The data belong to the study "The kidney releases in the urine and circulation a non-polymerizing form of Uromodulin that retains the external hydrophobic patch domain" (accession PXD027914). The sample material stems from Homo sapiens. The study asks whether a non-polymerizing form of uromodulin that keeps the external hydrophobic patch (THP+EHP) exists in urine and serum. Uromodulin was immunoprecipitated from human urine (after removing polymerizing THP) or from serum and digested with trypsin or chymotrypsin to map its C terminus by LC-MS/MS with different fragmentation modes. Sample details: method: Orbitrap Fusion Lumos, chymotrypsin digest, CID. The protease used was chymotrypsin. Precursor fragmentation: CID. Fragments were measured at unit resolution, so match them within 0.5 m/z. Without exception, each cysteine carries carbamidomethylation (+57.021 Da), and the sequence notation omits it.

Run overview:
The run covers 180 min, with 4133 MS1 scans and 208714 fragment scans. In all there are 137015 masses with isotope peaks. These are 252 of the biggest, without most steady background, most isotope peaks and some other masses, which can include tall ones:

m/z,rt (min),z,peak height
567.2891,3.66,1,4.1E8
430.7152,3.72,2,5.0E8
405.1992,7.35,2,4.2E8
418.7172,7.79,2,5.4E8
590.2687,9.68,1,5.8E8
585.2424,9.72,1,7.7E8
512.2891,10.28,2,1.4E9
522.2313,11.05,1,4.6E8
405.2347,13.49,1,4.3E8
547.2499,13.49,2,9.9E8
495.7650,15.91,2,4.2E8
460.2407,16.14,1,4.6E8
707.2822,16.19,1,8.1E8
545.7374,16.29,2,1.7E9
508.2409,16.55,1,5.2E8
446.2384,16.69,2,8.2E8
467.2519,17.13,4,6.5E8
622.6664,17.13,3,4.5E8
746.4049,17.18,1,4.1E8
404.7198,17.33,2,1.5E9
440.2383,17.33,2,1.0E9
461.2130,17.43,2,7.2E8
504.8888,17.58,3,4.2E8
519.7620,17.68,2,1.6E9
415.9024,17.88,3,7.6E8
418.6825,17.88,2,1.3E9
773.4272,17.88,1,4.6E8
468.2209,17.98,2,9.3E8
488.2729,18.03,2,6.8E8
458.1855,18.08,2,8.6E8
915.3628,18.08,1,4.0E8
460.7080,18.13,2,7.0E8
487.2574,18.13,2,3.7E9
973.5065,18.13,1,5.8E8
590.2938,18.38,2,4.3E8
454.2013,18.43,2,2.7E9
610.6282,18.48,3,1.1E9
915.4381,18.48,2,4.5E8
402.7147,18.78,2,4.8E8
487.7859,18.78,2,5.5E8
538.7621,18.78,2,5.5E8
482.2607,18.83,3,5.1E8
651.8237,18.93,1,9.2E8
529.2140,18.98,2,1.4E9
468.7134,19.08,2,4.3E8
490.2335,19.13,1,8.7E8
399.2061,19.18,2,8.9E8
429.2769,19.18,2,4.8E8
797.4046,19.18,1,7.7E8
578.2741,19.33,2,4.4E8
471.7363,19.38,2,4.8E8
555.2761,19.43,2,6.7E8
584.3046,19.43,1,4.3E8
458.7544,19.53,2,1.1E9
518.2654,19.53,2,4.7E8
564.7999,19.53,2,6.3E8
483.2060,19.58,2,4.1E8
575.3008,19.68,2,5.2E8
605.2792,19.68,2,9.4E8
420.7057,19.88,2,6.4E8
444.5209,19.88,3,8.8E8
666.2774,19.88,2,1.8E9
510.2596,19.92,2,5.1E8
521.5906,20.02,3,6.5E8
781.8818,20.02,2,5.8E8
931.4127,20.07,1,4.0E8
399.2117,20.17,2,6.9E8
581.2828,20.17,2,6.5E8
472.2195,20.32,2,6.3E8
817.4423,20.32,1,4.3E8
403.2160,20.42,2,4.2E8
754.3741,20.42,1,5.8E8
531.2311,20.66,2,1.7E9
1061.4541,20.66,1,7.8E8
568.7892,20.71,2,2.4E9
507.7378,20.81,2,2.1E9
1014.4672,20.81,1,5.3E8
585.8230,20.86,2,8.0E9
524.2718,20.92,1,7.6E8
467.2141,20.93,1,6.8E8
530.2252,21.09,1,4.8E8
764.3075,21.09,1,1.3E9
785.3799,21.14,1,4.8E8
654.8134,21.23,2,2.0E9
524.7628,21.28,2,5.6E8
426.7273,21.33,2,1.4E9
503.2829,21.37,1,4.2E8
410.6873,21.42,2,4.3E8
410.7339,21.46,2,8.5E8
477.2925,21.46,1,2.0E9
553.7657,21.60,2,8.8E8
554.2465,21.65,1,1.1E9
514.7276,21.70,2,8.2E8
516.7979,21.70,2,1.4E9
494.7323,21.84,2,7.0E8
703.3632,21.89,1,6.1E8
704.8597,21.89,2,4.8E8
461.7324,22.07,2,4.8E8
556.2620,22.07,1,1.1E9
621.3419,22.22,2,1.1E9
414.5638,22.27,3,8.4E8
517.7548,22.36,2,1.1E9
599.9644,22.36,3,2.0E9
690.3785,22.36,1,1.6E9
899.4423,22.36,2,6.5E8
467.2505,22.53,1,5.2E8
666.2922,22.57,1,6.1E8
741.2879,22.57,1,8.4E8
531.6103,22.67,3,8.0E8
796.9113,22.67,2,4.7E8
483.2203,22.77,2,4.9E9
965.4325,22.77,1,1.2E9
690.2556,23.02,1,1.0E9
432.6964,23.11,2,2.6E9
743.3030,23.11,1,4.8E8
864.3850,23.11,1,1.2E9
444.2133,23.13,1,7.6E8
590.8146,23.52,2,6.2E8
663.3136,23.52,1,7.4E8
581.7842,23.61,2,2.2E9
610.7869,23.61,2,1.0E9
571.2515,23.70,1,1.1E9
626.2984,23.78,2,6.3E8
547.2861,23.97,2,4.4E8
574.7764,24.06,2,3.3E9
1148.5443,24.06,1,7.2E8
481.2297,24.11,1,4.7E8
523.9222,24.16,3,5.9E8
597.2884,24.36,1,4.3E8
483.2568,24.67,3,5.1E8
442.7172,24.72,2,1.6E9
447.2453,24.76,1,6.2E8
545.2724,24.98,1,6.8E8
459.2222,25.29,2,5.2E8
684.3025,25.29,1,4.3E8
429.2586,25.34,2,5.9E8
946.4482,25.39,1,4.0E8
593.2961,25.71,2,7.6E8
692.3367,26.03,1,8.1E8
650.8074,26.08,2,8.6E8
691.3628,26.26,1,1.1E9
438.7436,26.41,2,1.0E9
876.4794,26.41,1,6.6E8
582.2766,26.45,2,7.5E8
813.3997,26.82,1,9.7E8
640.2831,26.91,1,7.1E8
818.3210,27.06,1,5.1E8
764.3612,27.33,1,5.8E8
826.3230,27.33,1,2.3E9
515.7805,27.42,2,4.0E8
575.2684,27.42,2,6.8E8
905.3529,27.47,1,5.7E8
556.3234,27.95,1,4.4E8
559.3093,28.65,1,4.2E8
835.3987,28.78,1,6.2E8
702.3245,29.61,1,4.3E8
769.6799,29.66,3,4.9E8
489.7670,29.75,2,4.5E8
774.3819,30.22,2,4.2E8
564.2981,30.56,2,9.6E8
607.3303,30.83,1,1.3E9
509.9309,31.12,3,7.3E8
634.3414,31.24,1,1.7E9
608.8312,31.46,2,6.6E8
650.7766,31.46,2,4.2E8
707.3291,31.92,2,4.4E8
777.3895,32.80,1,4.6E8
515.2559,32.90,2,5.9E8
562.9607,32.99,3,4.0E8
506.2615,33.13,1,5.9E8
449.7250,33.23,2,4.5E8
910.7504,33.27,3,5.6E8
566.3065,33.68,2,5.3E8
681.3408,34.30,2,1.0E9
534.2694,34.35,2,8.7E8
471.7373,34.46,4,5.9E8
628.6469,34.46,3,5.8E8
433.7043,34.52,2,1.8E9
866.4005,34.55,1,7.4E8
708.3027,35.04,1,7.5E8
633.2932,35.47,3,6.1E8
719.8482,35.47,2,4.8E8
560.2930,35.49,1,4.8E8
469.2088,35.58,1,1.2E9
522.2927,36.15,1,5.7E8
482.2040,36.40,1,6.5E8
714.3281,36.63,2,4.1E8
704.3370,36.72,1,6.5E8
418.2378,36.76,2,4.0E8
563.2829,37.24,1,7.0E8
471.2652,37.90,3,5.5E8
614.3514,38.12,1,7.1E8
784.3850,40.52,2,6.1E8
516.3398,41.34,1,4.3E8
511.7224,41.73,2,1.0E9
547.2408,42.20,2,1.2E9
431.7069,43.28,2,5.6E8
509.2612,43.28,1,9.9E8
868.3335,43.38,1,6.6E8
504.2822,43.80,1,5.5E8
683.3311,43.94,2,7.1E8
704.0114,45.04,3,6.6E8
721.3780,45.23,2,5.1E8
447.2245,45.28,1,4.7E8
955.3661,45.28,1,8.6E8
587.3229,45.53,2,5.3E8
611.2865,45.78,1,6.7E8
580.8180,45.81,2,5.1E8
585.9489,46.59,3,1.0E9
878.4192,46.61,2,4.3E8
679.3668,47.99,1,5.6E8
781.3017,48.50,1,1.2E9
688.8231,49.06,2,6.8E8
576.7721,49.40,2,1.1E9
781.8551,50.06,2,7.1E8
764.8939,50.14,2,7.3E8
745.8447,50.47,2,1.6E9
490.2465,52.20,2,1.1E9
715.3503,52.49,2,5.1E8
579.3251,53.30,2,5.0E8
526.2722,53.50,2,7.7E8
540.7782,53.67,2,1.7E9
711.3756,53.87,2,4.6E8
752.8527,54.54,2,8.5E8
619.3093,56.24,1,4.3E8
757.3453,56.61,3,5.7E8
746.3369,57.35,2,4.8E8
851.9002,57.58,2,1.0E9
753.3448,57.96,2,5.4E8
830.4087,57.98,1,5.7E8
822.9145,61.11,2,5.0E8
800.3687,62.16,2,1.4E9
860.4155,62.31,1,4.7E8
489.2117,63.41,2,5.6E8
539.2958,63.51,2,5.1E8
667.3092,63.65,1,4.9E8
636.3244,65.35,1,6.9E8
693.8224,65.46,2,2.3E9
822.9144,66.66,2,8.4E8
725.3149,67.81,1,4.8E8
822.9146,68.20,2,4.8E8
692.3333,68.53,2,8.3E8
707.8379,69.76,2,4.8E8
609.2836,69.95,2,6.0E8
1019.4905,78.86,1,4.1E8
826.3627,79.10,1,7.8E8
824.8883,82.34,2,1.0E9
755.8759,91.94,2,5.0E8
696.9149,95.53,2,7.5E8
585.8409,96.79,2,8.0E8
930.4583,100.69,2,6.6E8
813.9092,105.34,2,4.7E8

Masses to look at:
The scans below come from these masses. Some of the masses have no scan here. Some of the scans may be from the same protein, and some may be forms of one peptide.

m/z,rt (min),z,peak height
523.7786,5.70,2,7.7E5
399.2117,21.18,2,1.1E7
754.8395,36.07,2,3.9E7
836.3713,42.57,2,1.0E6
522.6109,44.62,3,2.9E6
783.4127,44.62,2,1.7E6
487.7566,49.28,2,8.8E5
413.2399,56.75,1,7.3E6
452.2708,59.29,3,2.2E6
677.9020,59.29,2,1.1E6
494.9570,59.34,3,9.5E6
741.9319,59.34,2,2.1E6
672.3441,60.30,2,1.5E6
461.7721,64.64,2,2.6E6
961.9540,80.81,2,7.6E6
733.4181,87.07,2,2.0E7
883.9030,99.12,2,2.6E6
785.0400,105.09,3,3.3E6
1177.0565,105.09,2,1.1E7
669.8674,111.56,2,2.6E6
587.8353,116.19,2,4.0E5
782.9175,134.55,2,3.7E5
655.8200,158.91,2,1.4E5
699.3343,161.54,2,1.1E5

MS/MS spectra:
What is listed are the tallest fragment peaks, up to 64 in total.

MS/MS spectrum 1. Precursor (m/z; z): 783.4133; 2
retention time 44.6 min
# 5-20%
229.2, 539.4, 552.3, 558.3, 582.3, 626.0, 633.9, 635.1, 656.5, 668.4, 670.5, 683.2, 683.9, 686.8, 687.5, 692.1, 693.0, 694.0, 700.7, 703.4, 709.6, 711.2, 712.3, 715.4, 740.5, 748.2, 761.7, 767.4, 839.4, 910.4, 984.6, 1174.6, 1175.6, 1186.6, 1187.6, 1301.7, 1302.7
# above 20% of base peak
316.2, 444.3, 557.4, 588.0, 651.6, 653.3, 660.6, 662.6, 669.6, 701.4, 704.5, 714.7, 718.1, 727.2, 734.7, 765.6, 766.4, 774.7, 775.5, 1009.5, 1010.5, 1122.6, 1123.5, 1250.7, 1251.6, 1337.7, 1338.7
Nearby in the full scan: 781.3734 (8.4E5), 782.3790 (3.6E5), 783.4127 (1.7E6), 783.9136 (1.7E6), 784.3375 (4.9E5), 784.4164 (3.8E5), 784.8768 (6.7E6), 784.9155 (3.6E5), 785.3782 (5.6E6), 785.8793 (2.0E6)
Leading candidate: LEHSDEQAVIKSPL
ID confidence: very strong, 99%
What each peak is: 1122.6 is b10, 662.6 is y12^2, 1009.5 is b9, 774.7 is prec-18^2, 669.6 is b12^2, 1123.5 is b10 isotope, 1010.5 is b9 isotope, 444.3 is y4, 1337.7 is b12, 557.4 is y5, 1250.7 is b11, 718.1 is b13^2 or y13-18^2, 316.2 is y3, 1338.7 is b12 isotope, 1251.6 is b11 isotope, 910.4 is b8, 711.2 is b6, 229.2 is y2, 626.0 is b11^2, 582.3 is b5, 558.3 is y5 isotope, 539.4 is y5-18, 1186.6 is y11, 839.4 is b7, 1187.6 is y11 isotope, 656.5 is y6, 984.6 is y9

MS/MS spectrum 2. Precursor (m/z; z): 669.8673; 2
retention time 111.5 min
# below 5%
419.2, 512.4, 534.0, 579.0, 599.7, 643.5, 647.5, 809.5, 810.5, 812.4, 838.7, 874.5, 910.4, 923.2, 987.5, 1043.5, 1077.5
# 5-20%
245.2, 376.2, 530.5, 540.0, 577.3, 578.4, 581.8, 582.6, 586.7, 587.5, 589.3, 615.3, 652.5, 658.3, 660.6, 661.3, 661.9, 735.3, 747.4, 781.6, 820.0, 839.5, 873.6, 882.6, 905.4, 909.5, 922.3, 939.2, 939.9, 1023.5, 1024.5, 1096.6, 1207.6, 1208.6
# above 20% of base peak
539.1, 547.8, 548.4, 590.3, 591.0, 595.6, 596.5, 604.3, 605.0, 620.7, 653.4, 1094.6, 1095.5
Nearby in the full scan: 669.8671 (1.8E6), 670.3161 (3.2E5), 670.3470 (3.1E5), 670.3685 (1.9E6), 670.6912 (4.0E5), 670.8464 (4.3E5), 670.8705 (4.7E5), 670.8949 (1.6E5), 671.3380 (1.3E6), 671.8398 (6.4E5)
Leading candidate: SN(deam)LTLEHINAIL
ID confidence: strong, 85%
Other contenders: SNLTLEHIN(deam)AIL - very weak, 5%
What each peak is (top candidate): 604.3 is b11^2, 1094.6 is b10, 547.8 is b10^2, 1023.5 is y9 or b9, 245.2 is y2, 905.4 is y8-17, 1207.6 is b11, 909.5 is b8, 809.5 is y7, 1077.5 is b10-17

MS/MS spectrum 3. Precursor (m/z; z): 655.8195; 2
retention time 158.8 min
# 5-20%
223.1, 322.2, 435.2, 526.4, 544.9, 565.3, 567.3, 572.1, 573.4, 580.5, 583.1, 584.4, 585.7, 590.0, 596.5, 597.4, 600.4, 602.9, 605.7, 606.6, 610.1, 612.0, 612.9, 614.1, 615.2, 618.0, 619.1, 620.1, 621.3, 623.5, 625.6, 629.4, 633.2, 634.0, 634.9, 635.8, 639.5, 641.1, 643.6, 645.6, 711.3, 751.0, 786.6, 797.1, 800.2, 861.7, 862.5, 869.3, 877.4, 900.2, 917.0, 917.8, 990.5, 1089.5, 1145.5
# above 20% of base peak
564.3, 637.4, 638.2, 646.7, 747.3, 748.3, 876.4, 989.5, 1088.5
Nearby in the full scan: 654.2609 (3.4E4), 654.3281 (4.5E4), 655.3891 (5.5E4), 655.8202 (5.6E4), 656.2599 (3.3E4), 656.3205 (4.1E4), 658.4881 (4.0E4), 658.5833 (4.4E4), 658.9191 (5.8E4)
Leading candidate: FEPPEFEIVGF
ID confidence: very strong, 99%
What each peak is: 747.3 is b6, 564.3 is y5, 646.7 is prec-18^2, 1088.5 is b9, 876.4 is b7, 989.5 is b8, 748.3 is b6 isotope, 565.3 is y5 isotope, 1089.5 is b9 isotope, 600.4 is b5, 322.2 is y3, 435.2 is y4, 990.5 is b8 isotope, 711.3 is y6, 877.4 is b7 isotope, 223.1 is y2

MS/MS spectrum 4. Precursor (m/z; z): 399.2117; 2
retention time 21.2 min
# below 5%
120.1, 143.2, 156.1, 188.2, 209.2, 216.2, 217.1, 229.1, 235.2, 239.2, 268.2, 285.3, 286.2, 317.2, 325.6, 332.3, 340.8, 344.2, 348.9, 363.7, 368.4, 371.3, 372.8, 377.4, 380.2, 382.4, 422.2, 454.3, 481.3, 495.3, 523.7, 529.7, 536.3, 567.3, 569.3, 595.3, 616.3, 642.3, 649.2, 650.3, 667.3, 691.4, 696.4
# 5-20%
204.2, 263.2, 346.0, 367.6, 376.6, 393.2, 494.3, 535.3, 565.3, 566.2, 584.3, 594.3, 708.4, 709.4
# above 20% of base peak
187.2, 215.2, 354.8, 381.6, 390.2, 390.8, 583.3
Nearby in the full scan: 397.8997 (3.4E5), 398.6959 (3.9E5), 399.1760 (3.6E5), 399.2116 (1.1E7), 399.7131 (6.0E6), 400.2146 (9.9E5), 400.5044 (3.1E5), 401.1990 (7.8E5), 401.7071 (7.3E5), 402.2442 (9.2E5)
Leading candidate: TLEHINA
ID confidence: very strong, 99%
What each peak is: 583.3 is y5, 187.2 is a2, 354.8 is b6^2, 215.2 is b2, 390.2 is prec-18^2, 584.3 is y5 isotope, 594.3 is b5, 565.3 is y5-18, 708.4 is b6, 709.4 is b6 isotope, 204.2 is y2, 696.4 is y6, 454.3 is y4, 595.3 is b5 isotope, 481.3 is b4, 691.4 is b6-17, 317.2 is y3

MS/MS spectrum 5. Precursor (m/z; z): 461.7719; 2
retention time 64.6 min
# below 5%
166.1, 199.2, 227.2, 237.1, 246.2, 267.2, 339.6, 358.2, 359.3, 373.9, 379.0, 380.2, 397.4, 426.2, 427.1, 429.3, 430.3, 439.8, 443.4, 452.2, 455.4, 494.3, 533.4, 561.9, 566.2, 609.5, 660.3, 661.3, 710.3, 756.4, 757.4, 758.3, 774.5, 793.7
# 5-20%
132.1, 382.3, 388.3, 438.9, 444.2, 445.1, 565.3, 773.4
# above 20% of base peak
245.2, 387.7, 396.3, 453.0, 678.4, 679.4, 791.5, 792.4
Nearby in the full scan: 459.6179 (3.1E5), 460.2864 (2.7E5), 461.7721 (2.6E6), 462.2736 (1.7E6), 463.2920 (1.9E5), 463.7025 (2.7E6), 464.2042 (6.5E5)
Leading candidate: EHINAILL
ID confidence: very strong, 98%
What each peak is: 678.4 is b6, 791.5 is b7, 396.3 is b7^2, 245.2 is y2, 453.0 is prec-18^2, 792.4 is b7 isotope, 679.4 is b6 isotope, 565.3 is b5, 132.1 is y1, 773.4 is b7-18, 660.3 is b6-18, 358.2 is y3, 566.2 is b5 isotope, 494.3 is b4

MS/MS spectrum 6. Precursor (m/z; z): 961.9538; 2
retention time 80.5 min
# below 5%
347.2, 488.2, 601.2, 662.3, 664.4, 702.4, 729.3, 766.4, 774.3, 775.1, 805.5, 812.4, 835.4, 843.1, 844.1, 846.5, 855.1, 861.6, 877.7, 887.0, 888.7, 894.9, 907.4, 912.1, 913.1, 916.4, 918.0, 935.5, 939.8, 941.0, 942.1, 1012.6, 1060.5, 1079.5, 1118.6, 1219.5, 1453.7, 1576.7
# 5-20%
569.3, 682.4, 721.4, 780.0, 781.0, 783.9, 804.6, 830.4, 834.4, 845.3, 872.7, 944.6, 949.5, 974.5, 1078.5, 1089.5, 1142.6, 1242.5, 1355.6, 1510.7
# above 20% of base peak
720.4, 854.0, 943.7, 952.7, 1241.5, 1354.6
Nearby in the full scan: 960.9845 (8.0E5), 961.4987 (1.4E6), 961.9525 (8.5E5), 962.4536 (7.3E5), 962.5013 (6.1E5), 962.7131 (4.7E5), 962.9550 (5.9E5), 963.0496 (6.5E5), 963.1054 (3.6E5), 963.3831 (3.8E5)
Leading candidate: TDPVGVLYEDGDDTVATR
ID confidence: very strong, 99%
What each peak is: 854.0 is y16^2, 1354.6 is y12, 952.7 is prec-18^2, 1241.5 is y11, 1078.5 is y10, 845.3 is b8, 682.4 is b7, 949.5 is y9, 569.3 is b6, 834.4 is y8, 1510.7 is y14, 1355.6 is y12 isotope, 1242.5 is y11 isotope, 1089.5 is b10, 974.5 is b9, 1453.7 is y13, 347.2 is y3, 835.4 is y8 isotope, 846.5 is b8 isotope, 1060.5 is y10-18, 1576.7 is b15, 1079.5 is y10 isotope, 1118.6 is a11, 662.3 is y6, 664.4 is b7-18

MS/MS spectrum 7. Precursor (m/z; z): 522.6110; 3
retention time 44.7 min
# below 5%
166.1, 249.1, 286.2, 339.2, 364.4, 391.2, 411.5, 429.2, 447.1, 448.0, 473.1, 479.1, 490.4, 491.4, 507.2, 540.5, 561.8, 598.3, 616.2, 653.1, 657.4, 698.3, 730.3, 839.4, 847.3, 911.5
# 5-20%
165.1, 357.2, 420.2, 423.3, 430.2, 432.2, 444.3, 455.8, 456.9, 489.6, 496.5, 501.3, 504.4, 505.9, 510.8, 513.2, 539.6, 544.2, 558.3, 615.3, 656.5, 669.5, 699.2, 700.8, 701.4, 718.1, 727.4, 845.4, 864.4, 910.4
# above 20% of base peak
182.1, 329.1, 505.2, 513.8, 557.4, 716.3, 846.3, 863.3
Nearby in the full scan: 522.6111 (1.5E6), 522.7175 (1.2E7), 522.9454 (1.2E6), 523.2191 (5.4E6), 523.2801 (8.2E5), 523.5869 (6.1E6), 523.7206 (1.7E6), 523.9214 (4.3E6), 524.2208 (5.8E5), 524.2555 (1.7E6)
The same neutral mass as scan 1, at another charge and at about the same time. Recurring here: scan 1's b7, b8, b12^2, y4, y5 and y6.
Leading candidate: LEHSDEQAVIKSPL
ID confidence: strong, 90%
What each peak is: 329.1 is y6^2, 505.2 is b9^2, 557.4 is y5, 455.8 is b8^2, 718.1 is b13^2 or y13-18^2, 656.5 is y6, 669.5 is b12^2, 910.4 is b8, 444.3 is y4, 558.3 is y5 isotope, 561.8 is b10^2, 839.4 is b7, 657.4 is y6 isotope, 911.5 is b8 isotope, 364.4 is y7^2

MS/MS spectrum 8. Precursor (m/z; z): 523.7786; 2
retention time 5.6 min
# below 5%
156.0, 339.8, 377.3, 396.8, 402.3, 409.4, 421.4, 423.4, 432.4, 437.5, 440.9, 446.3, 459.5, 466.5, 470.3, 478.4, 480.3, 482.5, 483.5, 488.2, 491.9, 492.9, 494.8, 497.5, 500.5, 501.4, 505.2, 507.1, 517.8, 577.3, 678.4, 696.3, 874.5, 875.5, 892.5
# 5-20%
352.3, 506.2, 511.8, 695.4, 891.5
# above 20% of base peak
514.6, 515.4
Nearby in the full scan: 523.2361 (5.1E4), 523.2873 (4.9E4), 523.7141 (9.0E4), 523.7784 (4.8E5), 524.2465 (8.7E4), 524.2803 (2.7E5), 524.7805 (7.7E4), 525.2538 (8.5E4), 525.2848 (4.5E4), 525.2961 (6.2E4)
Leading candidate: QGRQPQPVH
ID confidence: very strong, 99%
What each peak is: 514.6 is prec-18^2, 891.5 is b8, 695.4 is b6, 352.3 is y3, 874.5 is b8-17, 892.5 is b8 isotope, 156.0 is y1, 678.4 is b6-17, 446.3 is b8^2, 696.3 is b6 isotope, 875.5 is b8-17 isotope

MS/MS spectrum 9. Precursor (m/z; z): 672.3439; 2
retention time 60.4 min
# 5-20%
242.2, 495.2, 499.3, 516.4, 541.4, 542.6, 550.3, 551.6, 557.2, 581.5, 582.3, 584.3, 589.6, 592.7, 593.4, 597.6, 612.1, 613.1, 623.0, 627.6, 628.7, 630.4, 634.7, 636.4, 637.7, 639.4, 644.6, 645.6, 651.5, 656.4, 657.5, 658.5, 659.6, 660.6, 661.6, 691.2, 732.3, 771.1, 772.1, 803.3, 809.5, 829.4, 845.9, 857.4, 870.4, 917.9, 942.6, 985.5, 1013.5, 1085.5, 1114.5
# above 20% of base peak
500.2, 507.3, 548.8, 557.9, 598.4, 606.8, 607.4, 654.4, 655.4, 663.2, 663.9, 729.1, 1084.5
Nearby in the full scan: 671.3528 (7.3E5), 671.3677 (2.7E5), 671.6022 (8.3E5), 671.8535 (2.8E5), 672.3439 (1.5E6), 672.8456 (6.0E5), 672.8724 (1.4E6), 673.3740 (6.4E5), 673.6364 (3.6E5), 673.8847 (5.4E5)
Leading candidate: IDELRNEDVQL
ID confidence: very strong, 99%
What each peak is: 606.8 is b10^2 or y10-18^2, 663.2 is prec-18^2, 1084.5 is b9, 1085.5 is b9 isotope, 985.5 is b8, 242.2 is y2-18, 870.4 is b7

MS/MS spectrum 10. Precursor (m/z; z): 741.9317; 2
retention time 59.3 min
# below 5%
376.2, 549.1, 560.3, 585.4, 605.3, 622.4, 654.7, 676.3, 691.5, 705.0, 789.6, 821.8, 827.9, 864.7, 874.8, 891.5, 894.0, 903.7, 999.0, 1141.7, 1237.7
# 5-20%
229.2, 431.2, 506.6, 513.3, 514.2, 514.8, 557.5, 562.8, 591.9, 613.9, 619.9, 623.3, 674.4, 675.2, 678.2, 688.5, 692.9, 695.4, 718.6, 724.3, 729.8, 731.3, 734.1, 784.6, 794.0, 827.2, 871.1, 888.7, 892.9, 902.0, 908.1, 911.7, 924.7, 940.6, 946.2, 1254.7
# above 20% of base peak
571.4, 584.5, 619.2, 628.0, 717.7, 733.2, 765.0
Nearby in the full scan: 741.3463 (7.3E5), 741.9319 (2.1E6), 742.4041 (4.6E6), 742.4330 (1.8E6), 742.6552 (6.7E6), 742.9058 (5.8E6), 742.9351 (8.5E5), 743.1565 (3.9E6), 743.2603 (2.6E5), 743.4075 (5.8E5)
Leading candidate: QGRQPQPVHLLPL
ID confidence: strong, 95%
What each peak is: 733.2 is prec-18^2, 628.0 is b11^2, 571.4 is y10^2 or b10^2, 695.4 is b6, 1254.7 is b11, 229.2 is y2, 1237.7 is b11-17, 891.5 is b8, 691.5 is y6

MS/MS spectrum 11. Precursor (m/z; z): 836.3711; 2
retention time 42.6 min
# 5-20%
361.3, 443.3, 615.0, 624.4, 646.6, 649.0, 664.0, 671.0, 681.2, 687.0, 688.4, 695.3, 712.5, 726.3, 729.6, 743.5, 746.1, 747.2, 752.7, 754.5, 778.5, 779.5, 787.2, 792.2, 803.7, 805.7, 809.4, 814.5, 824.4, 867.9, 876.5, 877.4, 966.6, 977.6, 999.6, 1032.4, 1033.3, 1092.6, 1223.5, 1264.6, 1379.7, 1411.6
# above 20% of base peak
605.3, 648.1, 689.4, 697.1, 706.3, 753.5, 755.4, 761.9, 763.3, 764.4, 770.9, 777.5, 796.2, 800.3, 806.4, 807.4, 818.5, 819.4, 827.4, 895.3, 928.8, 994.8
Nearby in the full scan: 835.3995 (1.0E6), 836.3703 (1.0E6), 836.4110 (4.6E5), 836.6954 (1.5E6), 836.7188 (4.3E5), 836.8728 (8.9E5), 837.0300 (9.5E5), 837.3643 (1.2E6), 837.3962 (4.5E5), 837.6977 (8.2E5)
Leading candidate: YEDGDDTVATRSTEL
ID confidence: very strong, 99%
What each peak is: 777.5 is y7, 770.9 is b14^2, 827.4 is prec-18^2, 706.3 is y6, 796.2 is b7, 605.3 is y5, 895.3 is b8, 977.6 is y9, 778.5 is y7 isotope, 877.4 is b8-18, 876.5 is y8, 1223.5 is b11, 1092.6 is y10, 1379.7 is y13, 1411.6 is b13, 695.3 is b6, 1264.6 is y12

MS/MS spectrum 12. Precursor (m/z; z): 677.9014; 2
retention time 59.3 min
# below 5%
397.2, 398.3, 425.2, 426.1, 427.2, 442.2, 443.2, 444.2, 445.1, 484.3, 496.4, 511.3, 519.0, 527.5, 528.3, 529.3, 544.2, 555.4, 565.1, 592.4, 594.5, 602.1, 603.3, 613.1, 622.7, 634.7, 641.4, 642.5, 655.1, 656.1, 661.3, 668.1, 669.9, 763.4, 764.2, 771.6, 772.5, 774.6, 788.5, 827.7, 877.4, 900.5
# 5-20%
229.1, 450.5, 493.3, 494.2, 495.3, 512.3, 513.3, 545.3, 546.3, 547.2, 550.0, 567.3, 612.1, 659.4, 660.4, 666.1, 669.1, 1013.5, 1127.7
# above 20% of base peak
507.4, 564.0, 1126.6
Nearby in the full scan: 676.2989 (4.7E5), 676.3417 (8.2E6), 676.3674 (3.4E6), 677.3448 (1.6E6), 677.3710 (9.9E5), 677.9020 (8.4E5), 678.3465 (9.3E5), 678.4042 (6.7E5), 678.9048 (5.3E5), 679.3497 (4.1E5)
Against scan 10, the neutral mass is about 128.06 Da lighter. The peaks in common include that scan's y2. Shifted by that mass, divided by the ion's charge: that scan's b6 to 567.3 (b5 here), b8 to 763.4 (b7 here), b11 to 1126.6 (b10 here), b11^2 to 564.0 (b10^2 here).
Leading candidate: GRQPQPVHLLPL
ID confidence: very strong, 99%
What each peak is: 564.0 is b10^2, 1126.6 is b10, 507.4 is y9^2 or b9^2, 1127.7 is b10 isotope, 229.1 is y2, 669.1 is prec-18^2, 567.3 is b5, 763.4 is b7, 900.5 is b8, 788.5 is y7, 592.4 is y5, 764.2 is b7 isotope

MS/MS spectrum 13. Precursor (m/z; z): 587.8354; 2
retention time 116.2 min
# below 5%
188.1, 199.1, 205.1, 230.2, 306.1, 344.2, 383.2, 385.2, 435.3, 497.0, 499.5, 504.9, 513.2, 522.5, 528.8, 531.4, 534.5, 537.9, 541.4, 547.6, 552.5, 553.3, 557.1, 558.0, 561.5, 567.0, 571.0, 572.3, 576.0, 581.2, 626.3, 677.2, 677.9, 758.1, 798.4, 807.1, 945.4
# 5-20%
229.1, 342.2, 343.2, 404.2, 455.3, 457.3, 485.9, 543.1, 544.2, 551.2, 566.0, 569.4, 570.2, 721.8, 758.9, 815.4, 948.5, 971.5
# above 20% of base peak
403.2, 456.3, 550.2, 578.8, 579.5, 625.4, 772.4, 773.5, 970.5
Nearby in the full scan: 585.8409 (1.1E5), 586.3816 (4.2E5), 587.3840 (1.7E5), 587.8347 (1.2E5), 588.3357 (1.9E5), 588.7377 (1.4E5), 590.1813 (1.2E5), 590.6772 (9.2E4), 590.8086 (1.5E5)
Leading candidate: LIRELFPTW
ID confidence: very strong, 99%
What each peak is: 772.4 is b6, 403.2 is y3, 578.8 is prec-18^2, 625.4 is b5, 550.2 is y4, 773.5 is b6 isotope, 970.5 is b8, 404.2 is y3 isotope, 551.2 is y4 isotope, 971.5 is b8 isotope, 948.5 is y7, 205.1 is y1, 626.3 is b5 isotope, 385.2 is y3-18, 199.1 is a2, 306.1 is y2, 383.2 is b3

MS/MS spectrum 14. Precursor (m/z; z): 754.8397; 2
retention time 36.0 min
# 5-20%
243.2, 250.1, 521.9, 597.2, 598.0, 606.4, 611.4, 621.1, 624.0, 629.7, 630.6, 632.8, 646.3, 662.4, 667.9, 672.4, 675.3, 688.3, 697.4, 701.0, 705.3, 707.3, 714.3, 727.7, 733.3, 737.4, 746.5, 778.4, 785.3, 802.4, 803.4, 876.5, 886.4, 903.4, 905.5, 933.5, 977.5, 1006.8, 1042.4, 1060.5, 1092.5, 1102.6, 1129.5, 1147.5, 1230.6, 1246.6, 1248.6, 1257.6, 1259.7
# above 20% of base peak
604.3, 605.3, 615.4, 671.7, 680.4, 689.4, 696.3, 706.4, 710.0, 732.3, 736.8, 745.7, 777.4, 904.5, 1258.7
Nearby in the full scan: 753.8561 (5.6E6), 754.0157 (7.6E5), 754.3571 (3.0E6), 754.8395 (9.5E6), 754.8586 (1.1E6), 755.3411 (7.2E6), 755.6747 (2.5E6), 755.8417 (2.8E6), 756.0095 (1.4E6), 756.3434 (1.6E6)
Compared with scan 11, the neutral mass is about 163.06 Da lighter. Recurring here: that scan's y5, y6, y7, y8, y9 and y10. Moved by the same mass: scan 11's b8 to 732.3 (b7 here), b11 to 1060.5 (b10 here), b13 to 1248.6 (b12 here).
Leading candidate: EDGDDTVATRSTEL
ID confidence: very strong, 99%
What each peak is: 777.4 is y7, 689.4 is b13^2 or y6-17, 605.3 is y5, 745.7 is prec-18^2, 706.4 is y6, 904.5 is b9, 604.3 is y11^2, 732.3 is b7, 876.5 is y8, 714.3 is b7-18, 1248.6 is b12, 803.4 is b8, 1042.4 is b10-18, 1060.5 is b10, 886.4 is b9-18, 977.5 is y9, 606.4 is y5 isotope, 905.5 is b9 isotope, 778.4 is y7 isotope, 1230.6 is b12-18, 785.3 is b8-18, 707.3 is y6 isotope, 624.0 is y12-18^2, 1147.5 is b11, 632.8 is y12^2, 1129.5 is b11-18, 1092.5 is y10, 1246.6 is y12-18, 688.3 is y6-18, 733.3 is b7 isotope, 243.2 is y2-18

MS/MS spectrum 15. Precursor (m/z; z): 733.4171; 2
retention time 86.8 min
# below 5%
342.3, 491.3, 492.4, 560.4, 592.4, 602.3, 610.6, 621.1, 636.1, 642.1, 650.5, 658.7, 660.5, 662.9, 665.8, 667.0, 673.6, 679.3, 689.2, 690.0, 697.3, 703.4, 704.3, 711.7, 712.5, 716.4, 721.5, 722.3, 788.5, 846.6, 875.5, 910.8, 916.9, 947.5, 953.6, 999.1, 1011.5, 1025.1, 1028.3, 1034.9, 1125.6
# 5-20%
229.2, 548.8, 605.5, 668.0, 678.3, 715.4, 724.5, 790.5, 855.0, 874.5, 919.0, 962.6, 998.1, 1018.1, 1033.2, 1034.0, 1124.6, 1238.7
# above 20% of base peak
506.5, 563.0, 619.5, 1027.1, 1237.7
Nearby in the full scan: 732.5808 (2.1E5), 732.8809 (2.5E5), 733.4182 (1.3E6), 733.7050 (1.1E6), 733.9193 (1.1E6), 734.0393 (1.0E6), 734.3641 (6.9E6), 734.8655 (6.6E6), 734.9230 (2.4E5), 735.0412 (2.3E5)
Relative to scan 10, the neutral mass is about 17.03 Da lighter. The peaks in common include that scan's y2. Shifted by that mass, divided by the ion's charge: scan 10's b6 to 678.3, b8 to 874.5, b11 to 1237.7, b11^2 to 619.5.
Leading candidate: (pyro)-QGRQPQPVHLLPL
ID confidence: very strong, 99%
What each peak is: 619.5 is b11^2, 563.0 is b10^2, 506.5 is b9^2, 1237.7 is b11, 874.5 is b8, 1124.6 is b10, 1238.7 is b11 isotope, 678.3 is b6, 724.5 is prec-18^2, 229.2 is y2, 1011.5 is b9, 679.3 is b6 isotope, 592.4 is y5, 875.5 is b8 isotope, 788.5 is y7, 342.3 is y3, 660.5 is b6-18, 1125.6 is b10 isotope

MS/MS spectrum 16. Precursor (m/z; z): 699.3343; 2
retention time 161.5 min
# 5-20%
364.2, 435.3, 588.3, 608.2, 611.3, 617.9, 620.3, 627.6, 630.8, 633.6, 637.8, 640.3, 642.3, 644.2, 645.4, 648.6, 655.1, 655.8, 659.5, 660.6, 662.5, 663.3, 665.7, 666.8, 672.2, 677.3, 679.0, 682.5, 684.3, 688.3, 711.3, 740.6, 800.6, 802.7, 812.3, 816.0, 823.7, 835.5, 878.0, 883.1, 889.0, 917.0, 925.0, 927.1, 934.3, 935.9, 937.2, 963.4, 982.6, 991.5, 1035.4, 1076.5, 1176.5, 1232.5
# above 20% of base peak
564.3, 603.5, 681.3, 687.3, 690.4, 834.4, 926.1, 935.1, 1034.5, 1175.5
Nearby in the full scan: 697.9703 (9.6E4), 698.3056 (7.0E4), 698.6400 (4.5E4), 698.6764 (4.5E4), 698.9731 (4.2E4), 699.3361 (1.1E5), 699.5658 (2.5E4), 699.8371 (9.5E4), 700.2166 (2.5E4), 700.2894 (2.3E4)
Against scan 3, this peptide measures about 87.03 Da heavier. Shared peaks include that scan's y4, y5 and y6. Moved by the same mass: that scan's b5 to 687.3 (b6 here), b6 to 834.4 (b7 here), b7 to 963.4 (b8 here), b8 to 1076.5 (b9 here), b9 to 1175.5 (b10 here).
Leading candidate: SFEPPEFEIVGF
ID confidence: very strong, 99%
What each peak is: 1034.5 is y9, 687.3 is b6, 834.4 is b7, 690.4 is prec-18^2, 564.3 is y5, 1175.5 is b10, 1035.4 is y9 isotope, 711.3 is y6, 1076.5 is b9, 963.4 is b8, 364.2 is b3, 835.5 is b7 isotope, 1176.5 is b10 isotope, 688.3 is b6 isotope, 1232.5 is b11, 435.3 is y4

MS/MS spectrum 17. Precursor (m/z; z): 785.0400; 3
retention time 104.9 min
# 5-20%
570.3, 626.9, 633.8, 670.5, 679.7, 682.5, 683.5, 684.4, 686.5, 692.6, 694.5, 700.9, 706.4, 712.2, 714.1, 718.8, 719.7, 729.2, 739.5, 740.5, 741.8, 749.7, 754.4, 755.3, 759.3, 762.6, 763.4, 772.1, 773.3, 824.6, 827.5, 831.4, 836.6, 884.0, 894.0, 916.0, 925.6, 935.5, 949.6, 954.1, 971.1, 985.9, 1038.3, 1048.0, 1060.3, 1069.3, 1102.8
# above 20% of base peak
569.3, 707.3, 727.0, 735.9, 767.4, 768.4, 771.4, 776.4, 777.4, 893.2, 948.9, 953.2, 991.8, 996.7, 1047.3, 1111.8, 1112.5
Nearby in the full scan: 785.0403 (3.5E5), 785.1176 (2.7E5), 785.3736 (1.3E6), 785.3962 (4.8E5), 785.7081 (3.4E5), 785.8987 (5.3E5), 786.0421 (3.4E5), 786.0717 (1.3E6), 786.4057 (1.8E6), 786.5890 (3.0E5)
Relative to scan 6, the neutral mass is about 430.21 Da heavier. Recurring here: that scan's b6 and b7. Moved by the same mass, divided by the ion's charge: scan 6's y16^2 to 1069.3 (y20^2 here).
Leading candidate: TDPVGVLYEDGDDTVATRSTEL
ID confidence: very strong, 99%
What each peak is: 1111.8 is b21^2, 893.2 is y16^2, 569.3 is b6, 1047.3 is b20^2, 953.2 is b18^2, 996.7 is b19^2, 739.5 is b14^2, 682.5 is b7, 836.6 is y15^2, 971.1 is y18^2, 824.6 is b16^2, 706.4 is y6, 570.3 is b6 isotope, 884.0 is y16-18^2, 1069.3 is y20^2

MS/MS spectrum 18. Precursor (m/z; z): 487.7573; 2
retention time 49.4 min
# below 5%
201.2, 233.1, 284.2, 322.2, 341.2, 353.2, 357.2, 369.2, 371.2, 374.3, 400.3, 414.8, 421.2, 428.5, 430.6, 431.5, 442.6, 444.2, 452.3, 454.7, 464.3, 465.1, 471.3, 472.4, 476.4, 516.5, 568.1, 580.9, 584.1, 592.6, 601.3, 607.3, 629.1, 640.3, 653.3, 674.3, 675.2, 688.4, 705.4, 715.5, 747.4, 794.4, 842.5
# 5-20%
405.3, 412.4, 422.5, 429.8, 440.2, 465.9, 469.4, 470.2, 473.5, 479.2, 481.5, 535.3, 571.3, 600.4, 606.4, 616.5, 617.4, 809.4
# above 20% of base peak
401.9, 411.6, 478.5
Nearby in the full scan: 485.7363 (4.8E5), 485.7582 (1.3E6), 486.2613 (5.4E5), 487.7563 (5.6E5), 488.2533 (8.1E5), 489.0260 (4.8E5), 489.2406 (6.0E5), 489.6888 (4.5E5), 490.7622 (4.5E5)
Leading candidate: GDPVANVRF
ID confidence: very strong, 99%
What each peak is: 401.9 is y7^2, 478.5 is prec-18^2, 606.4 is y5, 405.3 is b8^2, 535.3 is y4, 440.2 is b5, 809.4 is b8, 369.2 is b4, 688.4 is y6-17, 421.2 is y3, 653.3 is b7, 322.2 is y2, 607.3 is y5 isotope, 705.4 is y6

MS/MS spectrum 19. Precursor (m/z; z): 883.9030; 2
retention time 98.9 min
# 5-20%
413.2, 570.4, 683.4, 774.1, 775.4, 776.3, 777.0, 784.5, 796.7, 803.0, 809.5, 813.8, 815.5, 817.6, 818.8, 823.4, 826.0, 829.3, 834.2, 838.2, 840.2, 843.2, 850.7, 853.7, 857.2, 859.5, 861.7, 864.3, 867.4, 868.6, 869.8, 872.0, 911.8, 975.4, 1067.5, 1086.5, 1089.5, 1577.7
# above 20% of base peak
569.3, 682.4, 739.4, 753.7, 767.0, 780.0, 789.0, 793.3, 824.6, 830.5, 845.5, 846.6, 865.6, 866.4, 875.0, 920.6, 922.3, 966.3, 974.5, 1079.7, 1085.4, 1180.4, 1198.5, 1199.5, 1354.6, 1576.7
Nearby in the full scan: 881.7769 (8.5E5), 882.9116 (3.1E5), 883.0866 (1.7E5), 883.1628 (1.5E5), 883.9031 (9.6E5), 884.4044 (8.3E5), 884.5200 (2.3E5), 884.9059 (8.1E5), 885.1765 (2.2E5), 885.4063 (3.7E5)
Compared with scan 6, the neutral mass is about 156.10 Da lighter. Recurring here: that scan's b6, b7, b8, b9, b10 and b15. Shifted by that mass: that scan's y9 to 793.3 (y8 here), y10 to 922.3 (y9 here), y11 to 1085.4 (y10 here), y12 to 1198.5 (y11 here), y14 to 1354.6 (y13 here).
Leading candidate: TDPVGVLYEDGDDTVAT
ID confidence: strong, 90%
What each peak is: 569.3 is b6, 875.0 is prec-18^2, 1198.5 is y11, 1085.4 is y10, 682.4 is b7, 845.5 is b8, 974.5 is b9, 922.3 is y9, 793.3 is y8, 1576.7 is b15, 1354.6 is y13, 846.6 is b8 isotope, 1199.5 is y11 isotope, 1086.5 is y10 isotope, 1089.5 is b10, 413.2 is b4, 975.4 is b9 isotope, 1577.7 is b15 isotope, 570.4 is b6 isotope, 683.4 is b7 isotope

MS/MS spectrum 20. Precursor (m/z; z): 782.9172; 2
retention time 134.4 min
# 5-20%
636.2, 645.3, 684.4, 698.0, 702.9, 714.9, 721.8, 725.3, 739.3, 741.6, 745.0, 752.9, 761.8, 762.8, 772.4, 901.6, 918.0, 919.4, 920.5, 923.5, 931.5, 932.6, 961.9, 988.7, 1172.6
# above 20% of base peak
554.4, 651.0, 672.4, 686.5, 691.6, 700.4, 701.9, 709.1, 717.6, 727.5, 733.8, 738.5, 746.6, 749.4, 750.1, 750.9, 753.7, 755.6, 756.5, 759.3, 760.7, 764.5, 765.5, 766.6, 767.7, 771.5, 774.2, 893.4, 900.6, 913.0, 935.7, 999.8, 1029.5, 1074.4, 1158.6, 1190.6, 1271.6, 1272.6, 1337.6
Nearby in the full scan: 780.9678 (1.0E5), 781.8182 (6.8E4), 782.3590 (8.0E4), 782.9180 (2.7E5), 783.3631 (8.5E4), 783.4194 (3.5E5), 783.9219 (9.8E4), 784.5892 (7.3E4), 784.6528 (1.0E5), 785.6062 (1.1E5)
Leading candidate: VKFPSIVEEELQF
ID confidence: very strong, 99%
What each peak is: 771.5 is b7, 700.4 is b12^2, 1271.6 is b11, 774.2 is prec-18^2, 1337.6 is y11, 672.4 is b6, 1158.6 is b10, 893.4 is y7, 1190.6 is y10, 900.6 is b8, 1029.5 is b9, 1272.6 is b11 isotope, 1172.6 is y10-18, 772.4 is b7 isotope, 901.6 is b8 isotope

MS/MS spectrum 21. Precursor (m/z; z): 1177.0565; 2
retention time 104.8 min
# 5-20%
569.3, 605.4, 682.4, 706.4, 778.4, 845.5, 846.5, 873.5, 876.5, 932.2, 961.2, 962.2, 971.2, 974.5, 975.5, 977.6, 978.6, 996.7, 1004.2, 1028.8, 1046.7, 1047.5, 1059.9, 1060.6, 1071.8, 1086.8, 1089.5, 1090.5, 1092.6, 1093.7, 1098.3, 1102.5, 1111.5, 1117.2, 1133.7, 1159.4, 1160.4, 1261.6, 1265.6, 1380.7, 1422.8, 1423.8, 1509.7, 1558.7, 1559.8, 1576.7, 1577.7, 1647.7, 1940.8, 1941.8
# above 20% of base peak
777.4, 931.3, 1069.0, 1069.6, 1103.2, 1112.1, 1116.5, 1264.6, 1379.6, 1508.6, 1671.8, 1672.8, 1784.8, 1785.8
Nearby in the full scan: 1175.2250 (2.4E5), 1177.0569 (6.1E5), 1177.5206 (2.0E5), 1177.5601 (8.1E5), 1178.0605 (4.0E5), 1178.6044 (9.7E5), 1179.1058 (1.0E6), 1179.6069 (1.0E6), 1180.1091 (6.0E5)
Same neutral mass as scan 17, in a different charge state and at about the same time. Recurring here: scan 17's b6, b7, b19^2, b21^2, y6, y18^2 and y20^2.
Leading candidate: TDPVGVLYEDGDDTVATRSTEL
ID confidence: very strong, 99%
What each peak is: 1069.0 is y20^2, 777.4 is y7, 1672.8 is y15 isotope, 1671.8 is y15, 1785.8 is y16 isotope, 1264.6 is y12, 1784.8 is y16, 1508.6 is y14, 1379.6 is y13, 845.5 is b8, 682.4 is b7, 1576.7 is b15, 996.7 is b19^2, 778.4 is y7 isotope, 1577.7 is b15 isotope, 977.6 is y9, 974.5 is b9, 1509.7 is y14 isotope, 1111.5 is b21^2, 706.4 is y6, 1265.6 is y12 isotope, 1380.7 is y13 isotope, 1089.5 is b10, 569.3 is b6, 1941.8 is y18 isotope, 1090.5 is b10 isotope, 1092.6 is y10, 876.5 is y8, 605.4 is y5, 978.6 is y9 isotope, 1940.8 is y18, 975.5 is b9 isotope, 1558.7 is b15-18, 846.5 is b8 isotope, 1559.8 is b15-18 isotope, 971.2 is y18^2, 1261.6 is b12, 1647.7 is b16

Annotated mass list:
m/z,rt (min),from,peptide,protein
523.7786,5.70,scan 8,QGRQPQPVH,LCAT
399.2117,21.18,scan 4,TLEHINA,LCAT
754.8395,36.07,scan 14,EDGDDTVATRSTEL,LCAT
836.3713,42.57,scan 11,YEDGDDTVATRSTEL,LCAT
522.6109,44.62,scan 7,LEHSDEQAVIKSPL,IFNAR2
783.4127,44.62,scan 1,LEHSDEQAVIKSPL,IFNAR2
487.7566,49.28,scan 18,GDPVANVRF,PPP2R1A
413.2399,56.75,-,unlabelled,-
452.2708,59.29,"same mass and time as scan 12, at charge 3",GRQPQPVHLLPL,LCAT
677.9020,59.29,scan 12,GRQPQPVHLLPL,LCAT
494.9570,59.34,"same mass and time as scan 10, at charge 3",QGRQPQPVHLLPL,LCAT
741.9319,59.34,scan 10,QGRQPQPVHLLPL,LCAT
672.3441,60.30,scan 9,IDELRNEDVQL,PPP2R1A (or a close relative)
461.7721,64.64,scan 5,EHINAILL,LCAT
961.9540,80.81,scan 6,TDPVGVLYEDGDDTVATR,LCAT
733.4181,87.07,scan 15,(pyro)-QGRQPQPVHLLPL,LCAT
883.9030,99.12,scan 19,TDPVGVLYEDGDDTVAT,LCAT
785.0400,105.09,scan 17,TDPVGVLYEDGDDTVATRSTEL,LCAT
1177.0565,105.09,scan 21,TDPVGVLYEDGDDTVATRSTEL,LCAT
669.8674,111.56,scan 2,SN(deam)LTLEHINAIL (site uncertain),LCAT
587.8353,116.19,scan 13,LIRELFPTW,IFI30
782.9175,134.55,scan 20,VKFPSIVEEELQF,IFNAR2
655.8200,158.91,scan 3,FEPPEFEIVGF,IFNAR2
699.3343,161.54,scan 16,SFEPPEFEIVGF,IFNAR2

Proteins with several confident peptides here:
- Scans 1, 3, 7, 16 and 20: 4 peptides of Interferon alpha/beta receptor 2 (IFNAR2, P48551). These scans cover residues 133-144, 152-164 and 212-225 of its 515 residues.
- Scans 2, 4, 5, 6, 8, 10, 11, 12, 14, 15, 17, 19 and 21: 11 peptides of Phosphatidylcholine-sterol acyltransferase (LCAT, P04180). These scans cover residues 358-379, 384-396 and 407-419 of its 440 residues.
- Scans 9 and 18: 2 peptides of Serine/threonine-protein phosphatase 2A 65 kDa regulatory subunit A alpha isoform (PPP2R1A, P30153). These scans cover residues 17-27 and 530-538 of its 589 residues. 1 of the peptides could also come from a close relative.